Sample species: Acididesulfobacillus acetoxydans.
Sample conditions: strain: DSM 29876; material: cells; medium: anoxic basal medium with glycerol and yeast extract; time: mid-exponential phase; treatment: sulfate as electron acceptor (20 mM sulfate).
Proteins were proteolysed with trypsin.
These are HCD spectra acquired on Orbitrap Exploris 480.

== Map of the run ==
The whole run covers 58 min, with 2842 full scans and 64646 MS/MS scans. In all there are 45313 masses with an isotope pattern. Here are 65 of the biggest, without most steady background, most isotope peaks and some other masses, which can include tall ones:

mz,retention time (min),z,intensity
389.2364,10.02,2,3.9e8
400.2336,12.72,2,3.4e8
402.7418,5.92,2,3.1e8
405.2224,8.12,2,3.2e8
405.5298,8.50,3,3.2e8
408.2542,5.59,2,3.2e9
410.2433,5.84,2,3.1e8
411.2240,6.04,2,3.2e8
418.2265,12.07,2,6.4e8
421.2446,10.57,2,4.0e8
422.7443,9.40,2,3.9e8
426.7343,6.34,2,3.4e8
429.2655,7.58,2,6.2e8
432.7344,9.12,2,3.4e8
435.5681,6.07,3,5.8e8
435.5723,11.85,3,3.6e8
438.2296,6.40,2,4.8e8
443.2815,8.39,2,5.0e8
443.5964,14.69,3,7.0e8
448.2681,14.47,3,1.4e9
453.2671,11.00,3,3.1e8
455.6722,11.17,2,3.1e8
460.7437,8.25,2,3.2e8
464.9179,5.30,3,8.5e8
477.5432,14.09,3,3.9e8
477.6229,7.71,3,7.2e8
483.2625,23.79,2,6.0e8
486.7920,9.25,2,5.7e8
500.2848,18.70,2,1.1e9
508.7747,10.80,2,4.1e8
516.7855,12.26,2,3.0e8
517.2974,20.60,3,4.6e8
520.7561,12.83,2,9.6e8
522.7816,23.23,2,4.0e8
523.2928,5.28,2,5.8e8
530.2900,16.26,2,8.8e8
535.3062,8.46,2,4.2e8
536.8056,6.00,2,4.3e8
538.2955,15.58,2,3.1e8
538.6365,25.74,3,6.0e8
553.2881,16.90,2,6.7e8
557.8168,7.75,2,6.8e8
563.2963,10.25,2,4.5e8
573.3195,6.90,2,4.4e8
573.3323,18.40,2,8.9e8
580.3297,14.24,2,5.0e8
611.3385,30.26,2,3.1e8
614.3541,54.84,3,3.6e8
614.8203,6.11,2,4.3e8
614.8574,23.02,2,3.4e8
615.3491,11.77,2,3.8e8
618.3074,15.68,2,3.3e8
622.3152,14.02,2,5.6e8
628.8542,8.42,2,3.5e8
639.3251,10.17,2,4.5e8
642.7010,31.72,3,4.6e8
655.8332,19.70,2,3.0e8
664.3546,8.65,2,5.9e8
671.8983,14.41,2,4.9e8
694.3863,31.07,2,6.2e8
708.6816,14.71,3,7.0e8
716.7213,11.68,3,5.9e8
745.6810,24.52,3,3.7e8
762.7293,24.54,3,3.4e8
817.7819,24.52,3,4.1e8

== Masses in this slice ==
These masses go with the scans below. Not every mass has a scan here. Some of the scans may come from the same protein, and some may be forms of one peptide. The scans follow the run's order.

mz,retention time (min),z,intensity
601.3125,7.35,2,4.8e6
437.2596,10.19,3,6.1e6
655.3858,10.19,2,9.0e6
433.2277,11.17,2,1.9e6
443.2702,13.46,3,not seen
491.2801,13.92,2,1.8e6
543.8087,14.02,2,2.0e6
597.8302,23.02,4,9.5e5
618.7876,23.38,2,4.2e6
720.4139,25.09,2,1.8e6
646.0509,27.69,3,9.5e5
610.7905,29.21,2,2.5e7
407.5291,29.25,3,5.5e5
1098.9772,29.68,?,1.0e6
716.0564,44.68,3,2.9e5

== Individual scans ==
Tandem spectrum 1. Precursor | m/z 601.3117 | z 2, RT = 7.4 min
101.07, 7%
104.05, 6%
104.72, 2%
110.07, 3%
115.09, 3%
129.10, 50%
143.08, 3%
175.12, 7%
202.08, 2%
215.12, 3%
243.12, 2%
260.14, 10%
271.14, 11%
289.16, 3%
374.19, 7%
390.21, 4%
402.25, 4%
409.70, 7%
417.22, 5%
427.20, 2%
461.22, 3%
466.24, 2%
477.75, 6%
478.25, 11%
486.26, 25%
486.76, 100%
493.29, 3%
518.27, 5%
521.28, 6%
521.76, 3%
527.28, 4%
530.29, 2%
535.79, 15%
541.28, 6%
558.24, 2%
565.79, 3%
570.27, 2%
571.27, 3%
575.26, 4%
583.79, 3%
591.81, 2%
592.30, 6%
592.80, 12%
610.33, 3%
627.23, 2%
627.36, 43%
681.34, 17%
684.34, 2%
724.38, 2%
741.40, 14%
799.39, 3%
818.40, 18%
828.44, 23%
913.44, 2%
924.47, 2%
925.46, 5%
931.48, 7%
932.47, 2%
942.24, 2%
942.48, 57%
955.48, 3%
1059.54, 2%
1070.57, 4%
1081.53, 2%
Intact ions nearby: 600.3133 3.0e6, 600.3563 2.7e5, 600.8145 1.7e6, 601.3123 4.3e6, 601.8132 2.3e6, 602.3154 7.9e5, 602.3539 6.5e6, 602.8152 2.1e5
Ions assigned: 175.12 -> y1, 289.16 -> y2, 417.22 -> y3, 627.36 -> y5, 741.40 -> y6, 828.44 -> y7, 942.48 -> y8, 1070.57 -> y9, 535.79 -> y9++, 260.14 -> b2, 374.19 -> b3, 461.22 -> b4, 575.26 -> b5, 610.33 -> y5-NH3, 724.38 -> y6-NH3, 924.47 -> y8-H2O, 925.46 -> y8-NH3, 527.28 -> y9-NH3++, 243.12 -> b2-NH3, 558.24 -> b5-NH3, 592.30 -> precursor-H2O++, 592.80 -> precursor-NH3++, 202.08 -> internal NS, 101.07 -> immonium Q, 104.05 -> immonium M
Proposed peptide: MKNSNPLQNR - confident
Protein: Metal-sensitive transcriptional repressor (DEACI_1020, A0A8S0XVL3)
Further peaks fit a co-eluting peptide: AAQLHYQGTGR (2+), giving 143.08 -> b2, 271.14 -> b3, 518.27 -> y5, 681.34 -> y6, 818.40 -> y7, 931.48 -> y8, 1059.54 -> y9

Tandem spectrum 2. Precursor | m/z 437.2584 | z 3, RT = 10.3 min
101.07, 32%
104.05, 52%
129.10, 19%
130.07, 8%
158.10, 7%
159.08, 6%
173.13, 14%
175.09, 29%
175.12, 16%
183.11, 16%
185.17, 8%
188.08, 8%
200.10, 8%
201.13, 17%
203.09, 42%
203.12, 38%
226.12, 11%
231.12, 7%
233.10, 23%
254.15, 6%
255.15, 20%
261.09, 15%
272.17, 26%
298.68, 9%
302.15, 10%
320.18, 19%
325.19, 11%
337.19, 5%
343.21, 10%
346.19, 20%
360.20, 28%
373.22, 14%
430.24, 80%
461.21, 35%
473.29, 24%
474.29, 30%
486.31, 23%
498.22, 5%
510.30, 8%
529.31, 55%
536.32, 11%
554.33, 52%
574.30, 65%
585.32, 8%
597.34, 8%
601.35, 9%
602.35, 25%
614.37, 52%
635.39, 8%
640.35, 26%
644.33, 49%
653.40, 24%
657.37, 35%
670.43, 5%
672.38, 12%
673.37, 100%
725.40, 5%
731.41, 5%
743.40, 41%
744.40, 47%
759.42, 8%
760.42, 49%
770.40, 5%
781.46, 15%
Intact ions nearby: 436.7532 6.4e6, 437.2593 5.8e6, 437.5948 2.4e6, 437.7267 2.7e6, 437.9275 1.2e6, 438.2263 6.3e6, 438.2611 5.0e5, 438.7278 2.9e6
Ions assigned: 175.12 -> y1, 272.17 -> y2, 343.21 -> y3, 430.24 -> y4, 529.31 -> y5, 657.37 -> y6, 554.33 -> b6, 653.40 -> b7, 781.46 -> b8, 255.15 -> y2-NH3, 640.35 -> y6-NH3, 320.18 -> y6-H2O++, 536.32 -> b6-H2O, 635.39 -> b7-H2O, 226.12 -> internal PAG, 325.19 -> internal VPAG, 101.07 -> immonium Q
Proposed peptide: KTVPAGVQVSAPR - confident
Protein: PSP1 C-terminal domain protein (DEACI_0501, A0A8S0XUY7)
Further peaks fit a co-eluting peptide: LSAQLGGAR (2+), giving 201.13 -> b2, 360.20 -> y4, 473.29 -> y5, 601.35 -> y6, 672.38 -> y7, 759.42 -> y8

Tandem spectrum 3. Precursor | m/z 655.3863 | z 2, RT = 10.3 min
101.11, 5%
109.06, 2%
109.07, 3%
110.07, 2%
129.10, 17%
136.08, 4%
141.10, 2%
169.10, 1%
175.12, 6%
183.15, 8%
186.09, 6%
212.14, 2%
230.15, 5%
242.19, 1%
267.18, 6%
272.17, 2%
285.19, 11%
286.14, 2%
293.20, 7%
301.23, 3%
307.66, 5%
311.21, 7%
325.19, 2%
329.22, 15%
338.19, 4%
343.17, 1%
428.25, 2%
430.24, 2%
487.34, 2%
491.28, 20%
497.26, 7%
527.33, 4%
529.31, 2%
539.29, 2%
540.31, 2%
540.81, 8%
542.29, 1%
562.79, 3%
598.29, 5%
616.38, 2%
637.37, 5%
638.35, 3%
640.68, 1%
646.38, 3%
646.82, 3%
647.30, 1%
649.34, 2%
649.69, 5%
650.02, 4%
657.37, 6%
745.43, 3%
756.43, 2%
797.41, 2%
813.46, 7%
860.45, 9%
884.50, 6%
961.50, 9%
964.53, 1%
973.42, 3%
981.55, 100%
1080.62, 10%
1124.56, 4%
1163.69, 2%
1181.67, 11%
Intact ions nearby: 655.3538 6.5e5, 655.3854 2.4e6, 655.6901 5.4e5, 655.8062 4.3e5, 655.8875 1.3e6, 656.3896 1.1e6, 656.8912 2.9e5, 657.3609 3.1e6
The same neutral mass as scan 2, in a different charge state and at about the same time. The peaks in common include scan 2's y1, y2, y4, y5 and y6.
Ions assigned: 175.12 -> y1, 272.17 -> y2, 430.24 -> y4, 529.31 -> y5, 657.37 -> y6, 813.46 -> y8, 884.50 -> y9, 981.55 -> y10, 491.28 -> y10++, 1080.62 -> y11, 540.81 -> y11++, 1181.67 -> y12, 230.15 -> b2, 329.22 -> b3, 964.53 -> y10-NH3, 212.14 -> b2-H2O, 311.21 -> b3-H2O, 101.11 -> a1, 301.23 -> a3, 646.38 -> precursor-H2O++, 141.10 -> internal PA-CO, 169.10 -> internal PA, 325.19 -> internal VPAG
Proposed peptide: KTVPAGVQVSAPR - confident
Protein: PSP1 C-terminal domain protein (DEACI_0501, A0A8S0XUY7)

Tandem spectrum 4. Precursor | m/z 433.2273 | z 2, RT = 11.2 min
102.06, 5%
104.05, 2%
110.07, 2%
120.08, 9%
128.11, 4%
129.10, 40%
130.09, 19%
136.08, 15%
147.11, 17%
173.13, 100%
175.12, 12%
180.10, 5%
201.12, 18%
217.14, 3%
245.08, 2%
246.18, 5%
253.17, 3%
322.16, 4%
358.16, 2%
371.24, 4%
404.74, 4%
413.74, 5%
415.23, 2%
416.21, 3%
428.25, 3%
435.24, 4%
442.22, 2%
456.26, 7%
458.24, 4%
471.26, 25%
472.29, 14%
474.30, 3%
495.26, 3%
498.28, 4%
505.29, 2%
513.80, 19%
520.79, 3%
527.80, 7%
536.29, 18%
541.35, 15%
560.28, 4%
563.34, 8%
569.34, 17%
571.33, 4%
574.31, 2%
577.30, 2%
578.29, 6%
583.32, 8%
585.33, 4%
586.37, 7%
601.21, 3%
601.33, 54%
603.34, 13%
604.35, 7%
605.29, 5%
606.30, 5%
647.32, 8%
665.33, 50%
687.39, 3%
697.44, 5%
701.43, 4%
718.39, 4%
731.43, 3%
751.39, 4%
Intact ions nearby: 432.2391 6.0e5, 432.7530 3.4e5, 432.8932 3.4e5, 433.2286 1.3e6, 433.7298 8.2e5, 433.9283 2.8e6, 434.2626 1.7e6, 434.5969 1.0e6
Ions assigned: 175.12 -> y1, 322.16 -> y2, 435.24 -> y3, 536.29 -> y4, 665.33 -> y5, 201.12 -> b2, 371.24 -> y3-CH4SO, 472.29 -> y4-CH4SO, 601.33 -> y5-CH4SO, 647.32 -> y5-H2O, 173.13 -> a2, 102.06 -> immonium E, 104.05 -> immonium M
Proposed peptide: SIETLM[Oxidation]R - confident
Protein: Metal-sensitive transcriptional repressor (DEACI_1020, A0A8S0XVL3)
Further peaks fit a co-eluting peptide: IREGLKEDIVK (3+), giving 147.11 -> y1, 246.18 -> y2, 456.26 -> b4, 474.30 -> y4, 569.34 -> b5, 603.34 -> y5, 697.44 -> b6, 731.43 -> y6

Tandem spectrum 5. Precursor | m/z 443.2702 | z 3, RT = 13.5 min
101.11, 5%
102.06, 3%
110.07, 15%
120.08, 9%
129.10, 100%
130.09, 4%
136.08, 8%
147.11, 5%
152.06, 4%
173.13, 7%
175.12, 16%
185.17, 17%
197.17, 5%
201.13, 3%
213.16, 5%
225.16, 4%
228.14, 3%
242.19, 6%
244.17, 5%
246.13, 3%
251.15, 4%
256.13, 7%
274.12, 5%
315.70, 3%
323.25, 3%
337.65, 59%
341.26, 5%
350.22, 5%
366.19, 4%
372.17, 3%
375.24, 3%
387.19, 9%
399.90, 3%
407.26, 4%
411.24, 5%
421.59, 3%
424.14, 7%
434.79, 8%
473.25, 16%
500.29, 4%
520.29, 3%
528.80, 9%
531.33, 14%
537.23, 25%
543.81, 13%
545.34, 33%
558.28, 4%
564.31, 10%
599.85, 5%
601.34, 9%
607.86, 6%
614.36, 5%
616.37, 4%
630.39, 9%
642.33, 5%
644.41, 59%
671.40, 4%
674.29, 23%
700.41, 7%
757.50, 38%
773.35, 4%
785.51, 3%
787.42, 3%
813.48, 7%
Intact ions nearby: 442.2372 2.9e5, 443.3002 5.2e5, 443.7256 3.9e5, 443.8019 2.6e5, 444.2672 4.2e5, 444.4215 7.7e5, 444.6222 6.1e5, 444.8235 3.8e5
Ions assigned: 175.12 -> y1, 473.25 -> y4, 601.34 -> y5, 700.41 -> y6, 813.48 -> y7, 407.26 -> y7++, 500.29 -> y8++, 543.81 -> y9++, 607.86 -> y10++, 242.19 -> b2, 225.16 -> b2-NH3, 101.11 -> immonium K
Proposed peptide: LKSWLVKPNSR - fairly confident
Protein: Biotin-lipoyl like (DEACI_0230, A0A8S0WKU0)

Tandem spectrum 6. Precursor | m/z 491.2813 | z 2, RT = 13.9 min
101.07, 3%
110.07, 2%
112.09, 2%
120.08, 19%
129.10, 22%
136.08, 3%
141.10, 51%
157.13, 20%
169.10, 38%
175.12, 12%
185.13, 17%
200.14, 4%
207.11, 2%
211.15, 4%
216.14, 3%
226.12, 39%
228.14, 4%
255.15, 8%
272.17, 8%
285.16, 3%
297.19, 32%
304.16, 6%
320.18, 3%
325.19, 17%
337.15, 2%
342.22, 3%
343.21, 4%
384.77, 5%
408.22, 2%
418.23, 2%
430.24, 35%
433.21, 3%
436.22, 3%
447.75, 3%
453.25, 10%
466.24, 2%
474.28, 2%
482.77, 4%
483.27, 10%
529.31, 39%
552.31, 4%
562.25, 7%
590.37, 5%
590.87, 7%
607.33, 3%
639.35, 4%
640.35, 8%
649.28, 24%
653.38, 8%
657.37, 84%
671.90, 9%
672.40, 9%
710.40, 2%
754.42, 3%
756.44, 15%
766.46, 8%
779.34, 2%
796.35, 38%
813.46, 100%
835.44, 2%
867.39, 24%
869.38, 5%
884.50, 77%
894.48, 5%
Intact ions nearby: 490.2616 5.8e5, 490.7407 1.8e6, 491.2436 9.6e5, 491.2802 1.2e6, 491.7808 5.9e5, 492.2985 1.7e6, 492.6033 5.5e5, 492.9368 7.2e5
Against scan 2, this peptide measures about 328.21 Da lighter. Shared peaks include scan 2's y1, y2, y3, y4, y5 and y6. Moved by the same mass: that scan's b6 to 226.12 (b3 here), b7 to 325.19 (b4 here), b8 to 453.25 (b5 here).
Ions assigned: 175.12 -> y1, 272.17 -> y2, 343.21 -> y3, 430.24 -> y4, 529.31 -> y5, 657.37 -> y6, 756.44 -> y7, 813.46 -> y8, 884.50 -> y9, 169.10 -> b2, 226.12 -> b3, 325.19 -> b4, 453.25 -> b5, 552.31 -> b6, 639.35 -> b7, 255.15 -> y2-NH3, 640.35 -> y6-NH3, 320.18 -> y6-H2O++, 436.22 -> b5-NH3, 141.10 -> a2, 297.19 -> a4, 482.77 -> precursor-NH3++, 200.14 -> internal VQ-CO, 228.14 -> internal VQ, 285.16 -> internal GVQ, 101.07 -> immonium Q, 112.09 -> immonium R-NH3
Proposed peptide: PAGVQVSAPR - confident
Protein: PSP1 C-terminal domain protein (DEACI_0501, A0A8S0XUY7)

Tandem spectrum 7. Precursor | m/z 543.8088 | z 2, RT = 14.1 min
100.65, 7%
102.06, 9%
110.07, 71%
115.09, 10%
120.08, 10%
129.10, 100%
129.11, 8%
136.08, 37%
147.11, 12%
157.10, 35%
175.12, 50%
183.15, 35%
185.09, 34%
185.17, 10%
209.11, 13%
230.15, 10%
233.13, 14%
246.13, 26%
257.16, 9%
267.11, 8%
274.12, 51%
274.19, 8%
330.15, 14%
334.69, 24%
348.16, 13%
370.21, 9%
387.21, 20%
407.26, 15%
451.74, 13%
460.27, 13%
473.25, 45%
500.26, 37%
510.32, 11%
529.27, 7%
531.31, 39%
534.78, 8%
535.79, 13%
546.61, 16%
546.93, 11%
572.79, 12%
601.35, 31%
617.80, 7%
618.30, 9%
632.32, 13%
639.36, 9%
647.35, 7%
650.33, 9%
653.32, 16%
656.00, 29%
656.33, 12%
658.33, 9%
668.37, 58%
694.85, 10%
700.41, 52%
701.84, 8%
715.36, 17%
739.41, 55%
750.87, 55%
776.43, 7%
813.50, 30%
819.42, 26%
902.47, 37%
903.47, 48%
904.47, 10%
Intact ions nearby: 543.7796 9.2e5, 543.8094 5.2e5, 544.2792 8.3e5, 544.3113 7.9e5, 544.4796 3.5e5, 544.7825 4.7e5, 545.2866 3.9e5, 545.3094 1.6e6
Relative to scan 5, the neutral mass is about 241.19 Da lighter. The peaks in common include that scan's y1, y4, y5, y6 and y7++.
Ions assigned: 175.12 -> y1, 473.25 -> y4, 601.35 -> y5, 700.41 -> y6, 813.50 -> y7, 407.26 -> y7++, 274.12 -> b2, 387.21 -> b3, 246.13 -> a2, 129.11 -> immonium R
Proposed peptide: SWLVKPNSR - confident
Protein: Biotin-lipoyl like (DEACI_0230, A0A8S0WKU0)
Further peaks fit a co-eluting peptide: SPYAHAWVR (2+), giving 185.09 -> b2, 274.19 -> y2, 348.16 -> b3, 460.27 -> y3, 531.31 -> y4, 668.37 -> y5, 739.41 -> y6, 902.47 -> y7

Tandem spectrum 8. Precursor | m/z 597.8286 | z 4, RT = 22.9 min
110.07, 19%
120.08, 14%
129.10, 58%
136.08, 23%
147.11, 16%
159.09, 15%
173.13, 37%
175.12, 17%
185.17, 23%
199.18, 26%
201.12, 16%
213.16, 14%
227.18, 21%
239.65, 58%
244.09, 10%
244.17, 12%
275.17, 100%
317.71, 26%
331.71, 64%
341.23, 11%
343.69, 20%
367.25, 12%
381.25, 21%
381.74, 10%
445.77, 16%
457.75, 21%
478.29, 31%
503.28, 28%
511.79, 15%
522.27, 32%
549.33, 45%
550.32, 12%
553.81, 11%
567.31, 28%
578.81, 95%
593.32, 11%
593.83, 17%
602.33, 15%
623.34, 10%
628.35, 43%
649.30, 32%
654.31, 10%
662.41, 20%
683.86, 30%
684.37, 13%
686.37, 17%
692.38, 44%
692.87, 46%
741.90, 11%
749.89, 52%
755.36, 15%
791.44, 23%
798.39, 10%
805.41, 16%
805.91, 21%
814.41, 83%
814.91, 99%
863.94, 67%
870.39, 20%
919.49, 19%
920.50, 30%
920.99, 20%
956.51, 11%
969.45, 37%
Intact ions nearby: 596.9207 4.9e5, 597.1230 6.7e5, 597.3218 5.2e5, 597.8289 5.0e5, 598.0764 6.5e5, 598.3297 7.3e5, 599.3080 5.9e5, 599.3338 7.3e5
Ions assigned: 175.12 -> y1, 686.37 -> y6, 343.69 -> y6++, 457.75 -> y8++, 522.27 -> y9++, 578.81 -> y10++, 628.35 -> y11++, 692.38 -> y12++, 749.89 -> y13++, 814.41 -> y14++, 863.94 -> y15++, 920.50 -> y16++, 341.23 -> b3, 478.29 -> b4, 239.65 -> b4++, 549.33 -> b5, 275.17 -> b5++, 662.41 -> b6, 331.71 -> b6++, 381.25 -> b7++, 445.77 -> b8++, 503.28 -> b9++, 567.31 -> b10++, 798.39 -> y7-NH3, 683.86 -> y12-NH3++, 805.41 -> y14-H2O++, 805.91 -> y14-NH3++, 593.32 -> precursor-H2O++++, 185.17 -> internal LV-CO, 213.16 -> internal LV, 244.09 -> internal DQ, 110.07 -> immonium H, 692.87 -> y12++ isotope, 814.91 -> y14++ isotope
Proposed peptide: RAIHALVEDQVLEVEPGRNSR - confident
Protein: Uncharacterized protein (DEACI_1926, A0A8S0WFQ9)

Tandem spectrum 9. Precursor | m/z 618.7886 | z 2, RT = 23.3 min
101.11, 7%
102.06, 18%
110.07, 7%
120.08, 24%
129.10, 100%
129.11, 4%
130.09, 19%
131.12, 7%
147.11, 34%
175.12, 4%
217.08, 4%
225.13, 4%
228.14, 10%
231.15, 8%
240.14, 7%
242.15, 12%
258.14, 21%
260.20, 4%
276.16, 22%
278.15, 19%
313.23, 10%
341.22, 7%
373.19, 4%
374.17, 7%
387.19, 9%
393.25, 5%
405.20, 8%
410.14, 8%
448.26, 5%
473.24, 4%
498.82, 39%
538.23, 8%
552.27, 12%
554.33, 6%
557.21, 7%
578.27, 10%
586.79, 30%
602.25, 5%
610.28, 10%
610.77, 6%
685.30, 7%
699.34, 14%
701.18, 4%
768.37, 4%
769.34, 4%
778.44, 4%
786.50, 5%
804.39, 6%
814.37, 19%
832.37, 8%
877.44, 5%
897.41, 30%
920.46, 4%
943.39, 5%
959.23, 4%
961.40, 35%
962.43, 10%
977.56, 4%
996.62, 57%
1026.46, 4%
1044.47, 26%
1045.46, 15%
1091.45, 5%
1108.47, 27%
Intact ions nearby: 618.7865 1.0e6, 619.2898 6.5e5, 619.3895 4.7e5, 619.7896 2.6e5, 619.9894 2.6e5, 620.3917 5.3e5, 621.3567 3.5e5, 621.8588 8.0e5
Ions assigned: 147.11 -> y1, 276.16 -> y2, 405.20 -> y3, 552.27 -> y4, 699.34 -> y5, 814.37 -> y6, 1108.47 -> y8, 538.23 -> b4, 685.30 -> b5, 832.37 -> b6, 961.40 -> b7, 129.10 -> y1-H2O, 130.09 -> y1-NH3, 258.14 -> y2-H2O, 387.19 -> y3-H2O, 1044.47 -> y8-CH4SO, 1091.45 -> y8-NH3, 1026.46 -> b8-CH4SO, 101.11 -> a1, 586.79 -> precursor-CH4SO++, 610.28 -> precursor-NH3++, 410.14 -> internal FM[Oxidation]D, 557.21 -> internal FM[Oxidation]DF, 102.06 -> immonium E, 120.08 -> immonium F
Proposed peptide: KFM[Oxidation]DFFEEK - confident
Protein: Uncharacterized protein (DEACI_1926, A0A8S0WFQ9)

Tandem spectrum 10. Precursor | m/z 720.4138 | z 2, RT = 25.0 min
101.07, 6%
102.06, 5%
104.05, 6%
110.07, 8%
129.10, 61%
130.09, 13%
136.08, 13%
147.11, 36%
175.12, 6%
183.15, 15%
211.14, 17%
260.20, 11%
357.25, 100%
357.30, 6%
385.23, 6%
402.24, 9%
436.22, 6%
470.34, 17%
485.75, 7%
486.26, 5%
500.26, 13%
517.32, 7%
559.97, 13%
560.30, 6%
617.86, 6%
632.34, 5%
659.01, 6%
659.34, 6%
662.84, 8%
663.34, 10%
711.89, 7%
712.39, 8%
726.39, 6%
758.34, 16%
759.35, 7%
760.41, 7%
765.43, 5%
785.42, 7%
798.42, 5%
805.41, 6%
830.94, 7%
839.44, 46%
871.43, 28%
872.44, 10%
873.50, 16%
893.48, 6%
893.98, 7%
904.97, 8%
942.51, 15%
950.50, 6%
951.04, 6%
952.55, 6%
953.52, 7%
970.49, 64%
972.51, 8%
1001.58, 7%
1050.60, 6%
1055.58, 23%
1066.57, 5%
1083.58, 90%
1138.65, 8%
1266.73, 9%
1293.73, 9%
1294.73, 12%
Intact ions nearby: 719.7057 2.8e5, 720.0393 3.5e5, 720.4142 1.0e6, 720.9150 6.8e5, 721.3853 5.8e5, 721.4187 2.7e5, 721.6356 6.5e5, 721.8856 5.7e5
Ions assigned: 147.11 -> y1, 260.20 -> y2, 357.25 -> y3, 470.34 -> y4, 385.23 -> b3, 500.26 -> b4, 758.34 -> b6, 871.43 -> b7, 436.22 -> b7++, 970.49 -> b8, 485.75 -> b8++, 1083.58 -> b9, 1293.73 -> b11, 129.10 -> y1-H2O, 130.09 -> y1-NH3, 1066.57 -> b9-NH3, 1055.58 -> a9, 711.89 -> precursor-NH3++, 183.15 -> internal LP-CO, 211.14 -> internal LP, 102.06 -> immonium E, 712.39 -> precursor-NH3++ isotope, 1294.73 -> b11 isotope
Proposed peptide: RVEDEELVLPLK - confident
Protein: PSP1 C-terminal domain protein (DEACI_0501, A0A8S0XUY7)

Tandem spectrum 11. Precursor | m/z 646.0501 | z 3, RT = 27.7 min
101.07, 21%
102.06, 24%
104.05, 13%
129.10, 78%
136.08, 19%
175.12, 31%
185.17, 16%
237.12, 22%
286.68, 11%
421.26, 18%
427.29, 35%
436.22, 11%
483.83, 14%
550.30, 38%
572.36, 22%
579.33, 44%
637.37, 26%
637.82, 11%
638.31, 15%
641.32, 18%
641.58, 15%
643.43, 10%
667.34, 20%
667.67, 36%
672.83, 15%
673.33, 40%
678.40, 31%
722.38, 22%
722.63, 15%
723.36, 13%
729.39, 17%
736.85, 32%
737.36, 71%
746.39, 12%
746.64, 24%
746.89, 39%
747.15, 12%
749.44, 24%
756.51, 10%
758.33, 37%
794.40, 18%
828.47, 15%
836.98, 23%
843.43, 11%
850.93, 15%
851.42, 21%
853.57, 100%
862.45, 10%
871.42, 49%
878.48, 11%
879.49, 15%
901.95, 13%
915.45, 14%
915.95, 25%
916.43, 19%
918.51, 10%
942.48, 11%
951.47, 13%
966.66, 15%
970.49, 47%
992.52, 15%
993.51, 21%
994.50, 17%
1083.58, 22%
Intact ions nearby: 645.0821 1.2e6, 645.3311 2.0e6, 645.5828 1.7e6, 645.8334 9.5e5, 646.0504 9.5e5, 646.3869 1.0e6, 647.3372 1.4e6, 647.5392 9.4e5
Against scan 10, the neutral mass is about 496.32 Da heavier. Shared peaks include that scan's b6, b7, b7++, b8 and b9. Shifted by that mass: scan 10's y1 to 643.43 (y5 here), y2 to 756.51 (y6 here), y3 to 853.57 (y7 here), y4 to 966.66 (y8 here).
Ions assigned: 175.12 -> y1, 643.43 -> y5, 756.51 -> y6, 853.57 -> y7, 427.29 -> y7++, 966.66 -> y8, 483.83 -> y8++, 758.33 -> b6, 871.42 -> b7, 436.22 -> b7++, 970.49 -> b8, 1083.58 -> b9, 843.43 -> a7, 101.07 -> immonium Q, 102.06 -> immonium E
Proposed peptide: RVEDEELVLPLKQVIR - fairly confident
Protein: PSP1 C-terminal domain protein (DEACI_0501, A0A8S0XUY7)
Further peaks fit a co-eluting peptide: PIRPDERDYMAQINEAKEFVR (4+), giving 421.26 -> y3, 550.30 -> y4, 579.33 -> b5, 678.40 -> y5, 749.44 -> y6, 878.48 -> y7, 992.52 -> y8

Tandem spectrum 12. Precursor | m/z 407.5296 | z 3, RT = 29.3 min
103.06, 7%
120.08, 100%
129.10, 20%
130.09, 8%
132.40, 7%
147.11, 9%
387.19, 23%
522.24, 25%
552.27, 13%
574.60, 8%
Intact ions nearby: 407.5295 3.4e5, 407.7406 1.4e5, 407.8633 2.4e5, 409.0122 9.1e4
Against scan 9, this peptide measures about 16.00 Da lighter. The peaks in common include that scan's y1 and y4. Shifted by that mass: scan 9's b4 to 522.24.
Ions assigned: 147.11 -> y1, 552.27 -> y4, 522.24 -> b4, 129.10 -> y1-H2O, 130.09 -> y1-NH3, 387.19 -> y3-H2O, 120.08 -> immonium F
Proposed peptide: KFMDFFEEK - fairly confident
Protein: Uncharacterized protein (DEACI_1926, A0A8S0WFQ9)

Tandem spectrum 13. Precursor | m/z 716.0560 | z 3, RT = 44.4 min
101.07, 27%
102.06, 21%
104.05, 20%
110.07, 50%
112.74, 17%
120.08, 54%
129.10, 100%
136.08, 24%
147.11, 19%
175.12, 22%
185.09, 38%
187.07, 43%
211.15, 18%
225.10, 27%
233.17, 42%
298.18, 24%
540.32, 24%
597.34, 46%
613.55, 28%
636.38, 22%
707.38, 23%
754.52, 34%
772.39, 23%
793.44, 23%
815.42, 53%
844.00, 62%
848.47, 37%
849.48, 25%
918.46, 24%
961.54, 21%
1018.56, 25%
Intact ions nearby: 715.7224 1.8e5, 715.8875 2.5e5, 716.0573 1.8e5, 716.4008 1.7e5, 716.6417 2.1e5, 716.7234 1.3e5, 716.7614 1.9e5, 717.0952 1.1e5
Ions assigned: none made
Proposed peptide: not identified

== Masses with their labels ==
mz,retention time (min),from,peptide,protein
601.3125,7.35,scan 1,MKNSNPLQNR,Metal-sensitive transcriptional repressor (A0A8S0XVL3)
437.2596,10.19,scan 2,KTVPAGVQVSAPR,PSP1 C-terminal domain protein (A0A8S0XUY7)
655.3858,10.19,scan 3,KTVPAGVQVSAPR,PSP1 C-terminal domain protein (A0A8S0XUY7)
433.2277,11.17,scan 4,SIETLM[Oxidation]R,Metal-sensitive transcriptional repressor (A0A8S0XVL3)
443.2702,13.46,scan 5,LKSWLVKPNSR,Biotin-lipoyl like (A0A8S0WKU0)
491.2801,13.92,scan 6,PAGVQVSAPR,PSP1 C-terminal domain protein (A0A8S0XUY7)
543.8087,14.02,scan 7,SWLVKPNSR,Biotin-lipoyl like (A0A8S0WKU0)
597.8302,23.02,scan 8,RAIHALVEDQVLEVEPGRNSR,Uncharacterized protein (A0A8S0WFQ9)
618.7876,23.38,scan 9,KFM[Oxidation]DFFEEK,Uncharacterized protein (A0A8S0WFQ9)
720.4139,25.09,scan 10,RVEDEELVLPLK,PSP1 C-terminal domain protein (A0A8S0XUY7)
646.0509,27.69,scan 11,RVEDEELVLPLKQVIR,PSP1 C-terminal domain protein (A0A8S0XUY7)
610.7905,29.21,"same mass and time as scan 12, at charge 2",KFMDFFEEK,Uncharacterized protein (A0A8S0WFQ9)
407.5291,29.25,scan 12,KFMDFFEEK,Uncharacterized protein (A0A8S0WFQ9)
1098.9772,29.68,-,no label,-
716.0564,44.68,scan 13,no label,-

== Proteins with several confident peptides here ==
- Scans 1 and 4: 2 peptides of Metal-sensitive transcriptional repressor (DEACI_1020, A0A8S0XVL3). These scans cover residues 1-10 and 83-89 of its 112 residues.
- Scans 2, 3, 6, 10 and 11: 4 peptides of PSP1 C-terminal domain protein (DEACI_0501, A0A8S0XUY7). These scans cover residues 50-65 and 302-314 of its 330 residues.
- Scans 5 and 7: 2 peptides of Biotin-lipoyl like (DEACI_0230, A0A8S0WKU0). These scans cover residues 58-68 of its 240 residues.
- Scans 8, 9 and 12: 2 peptides of Uncharacterized protein (DEACI_1926, A0A8S0WFQ9). These scans cover residues 10-18 and 47-67 of its 223 residues.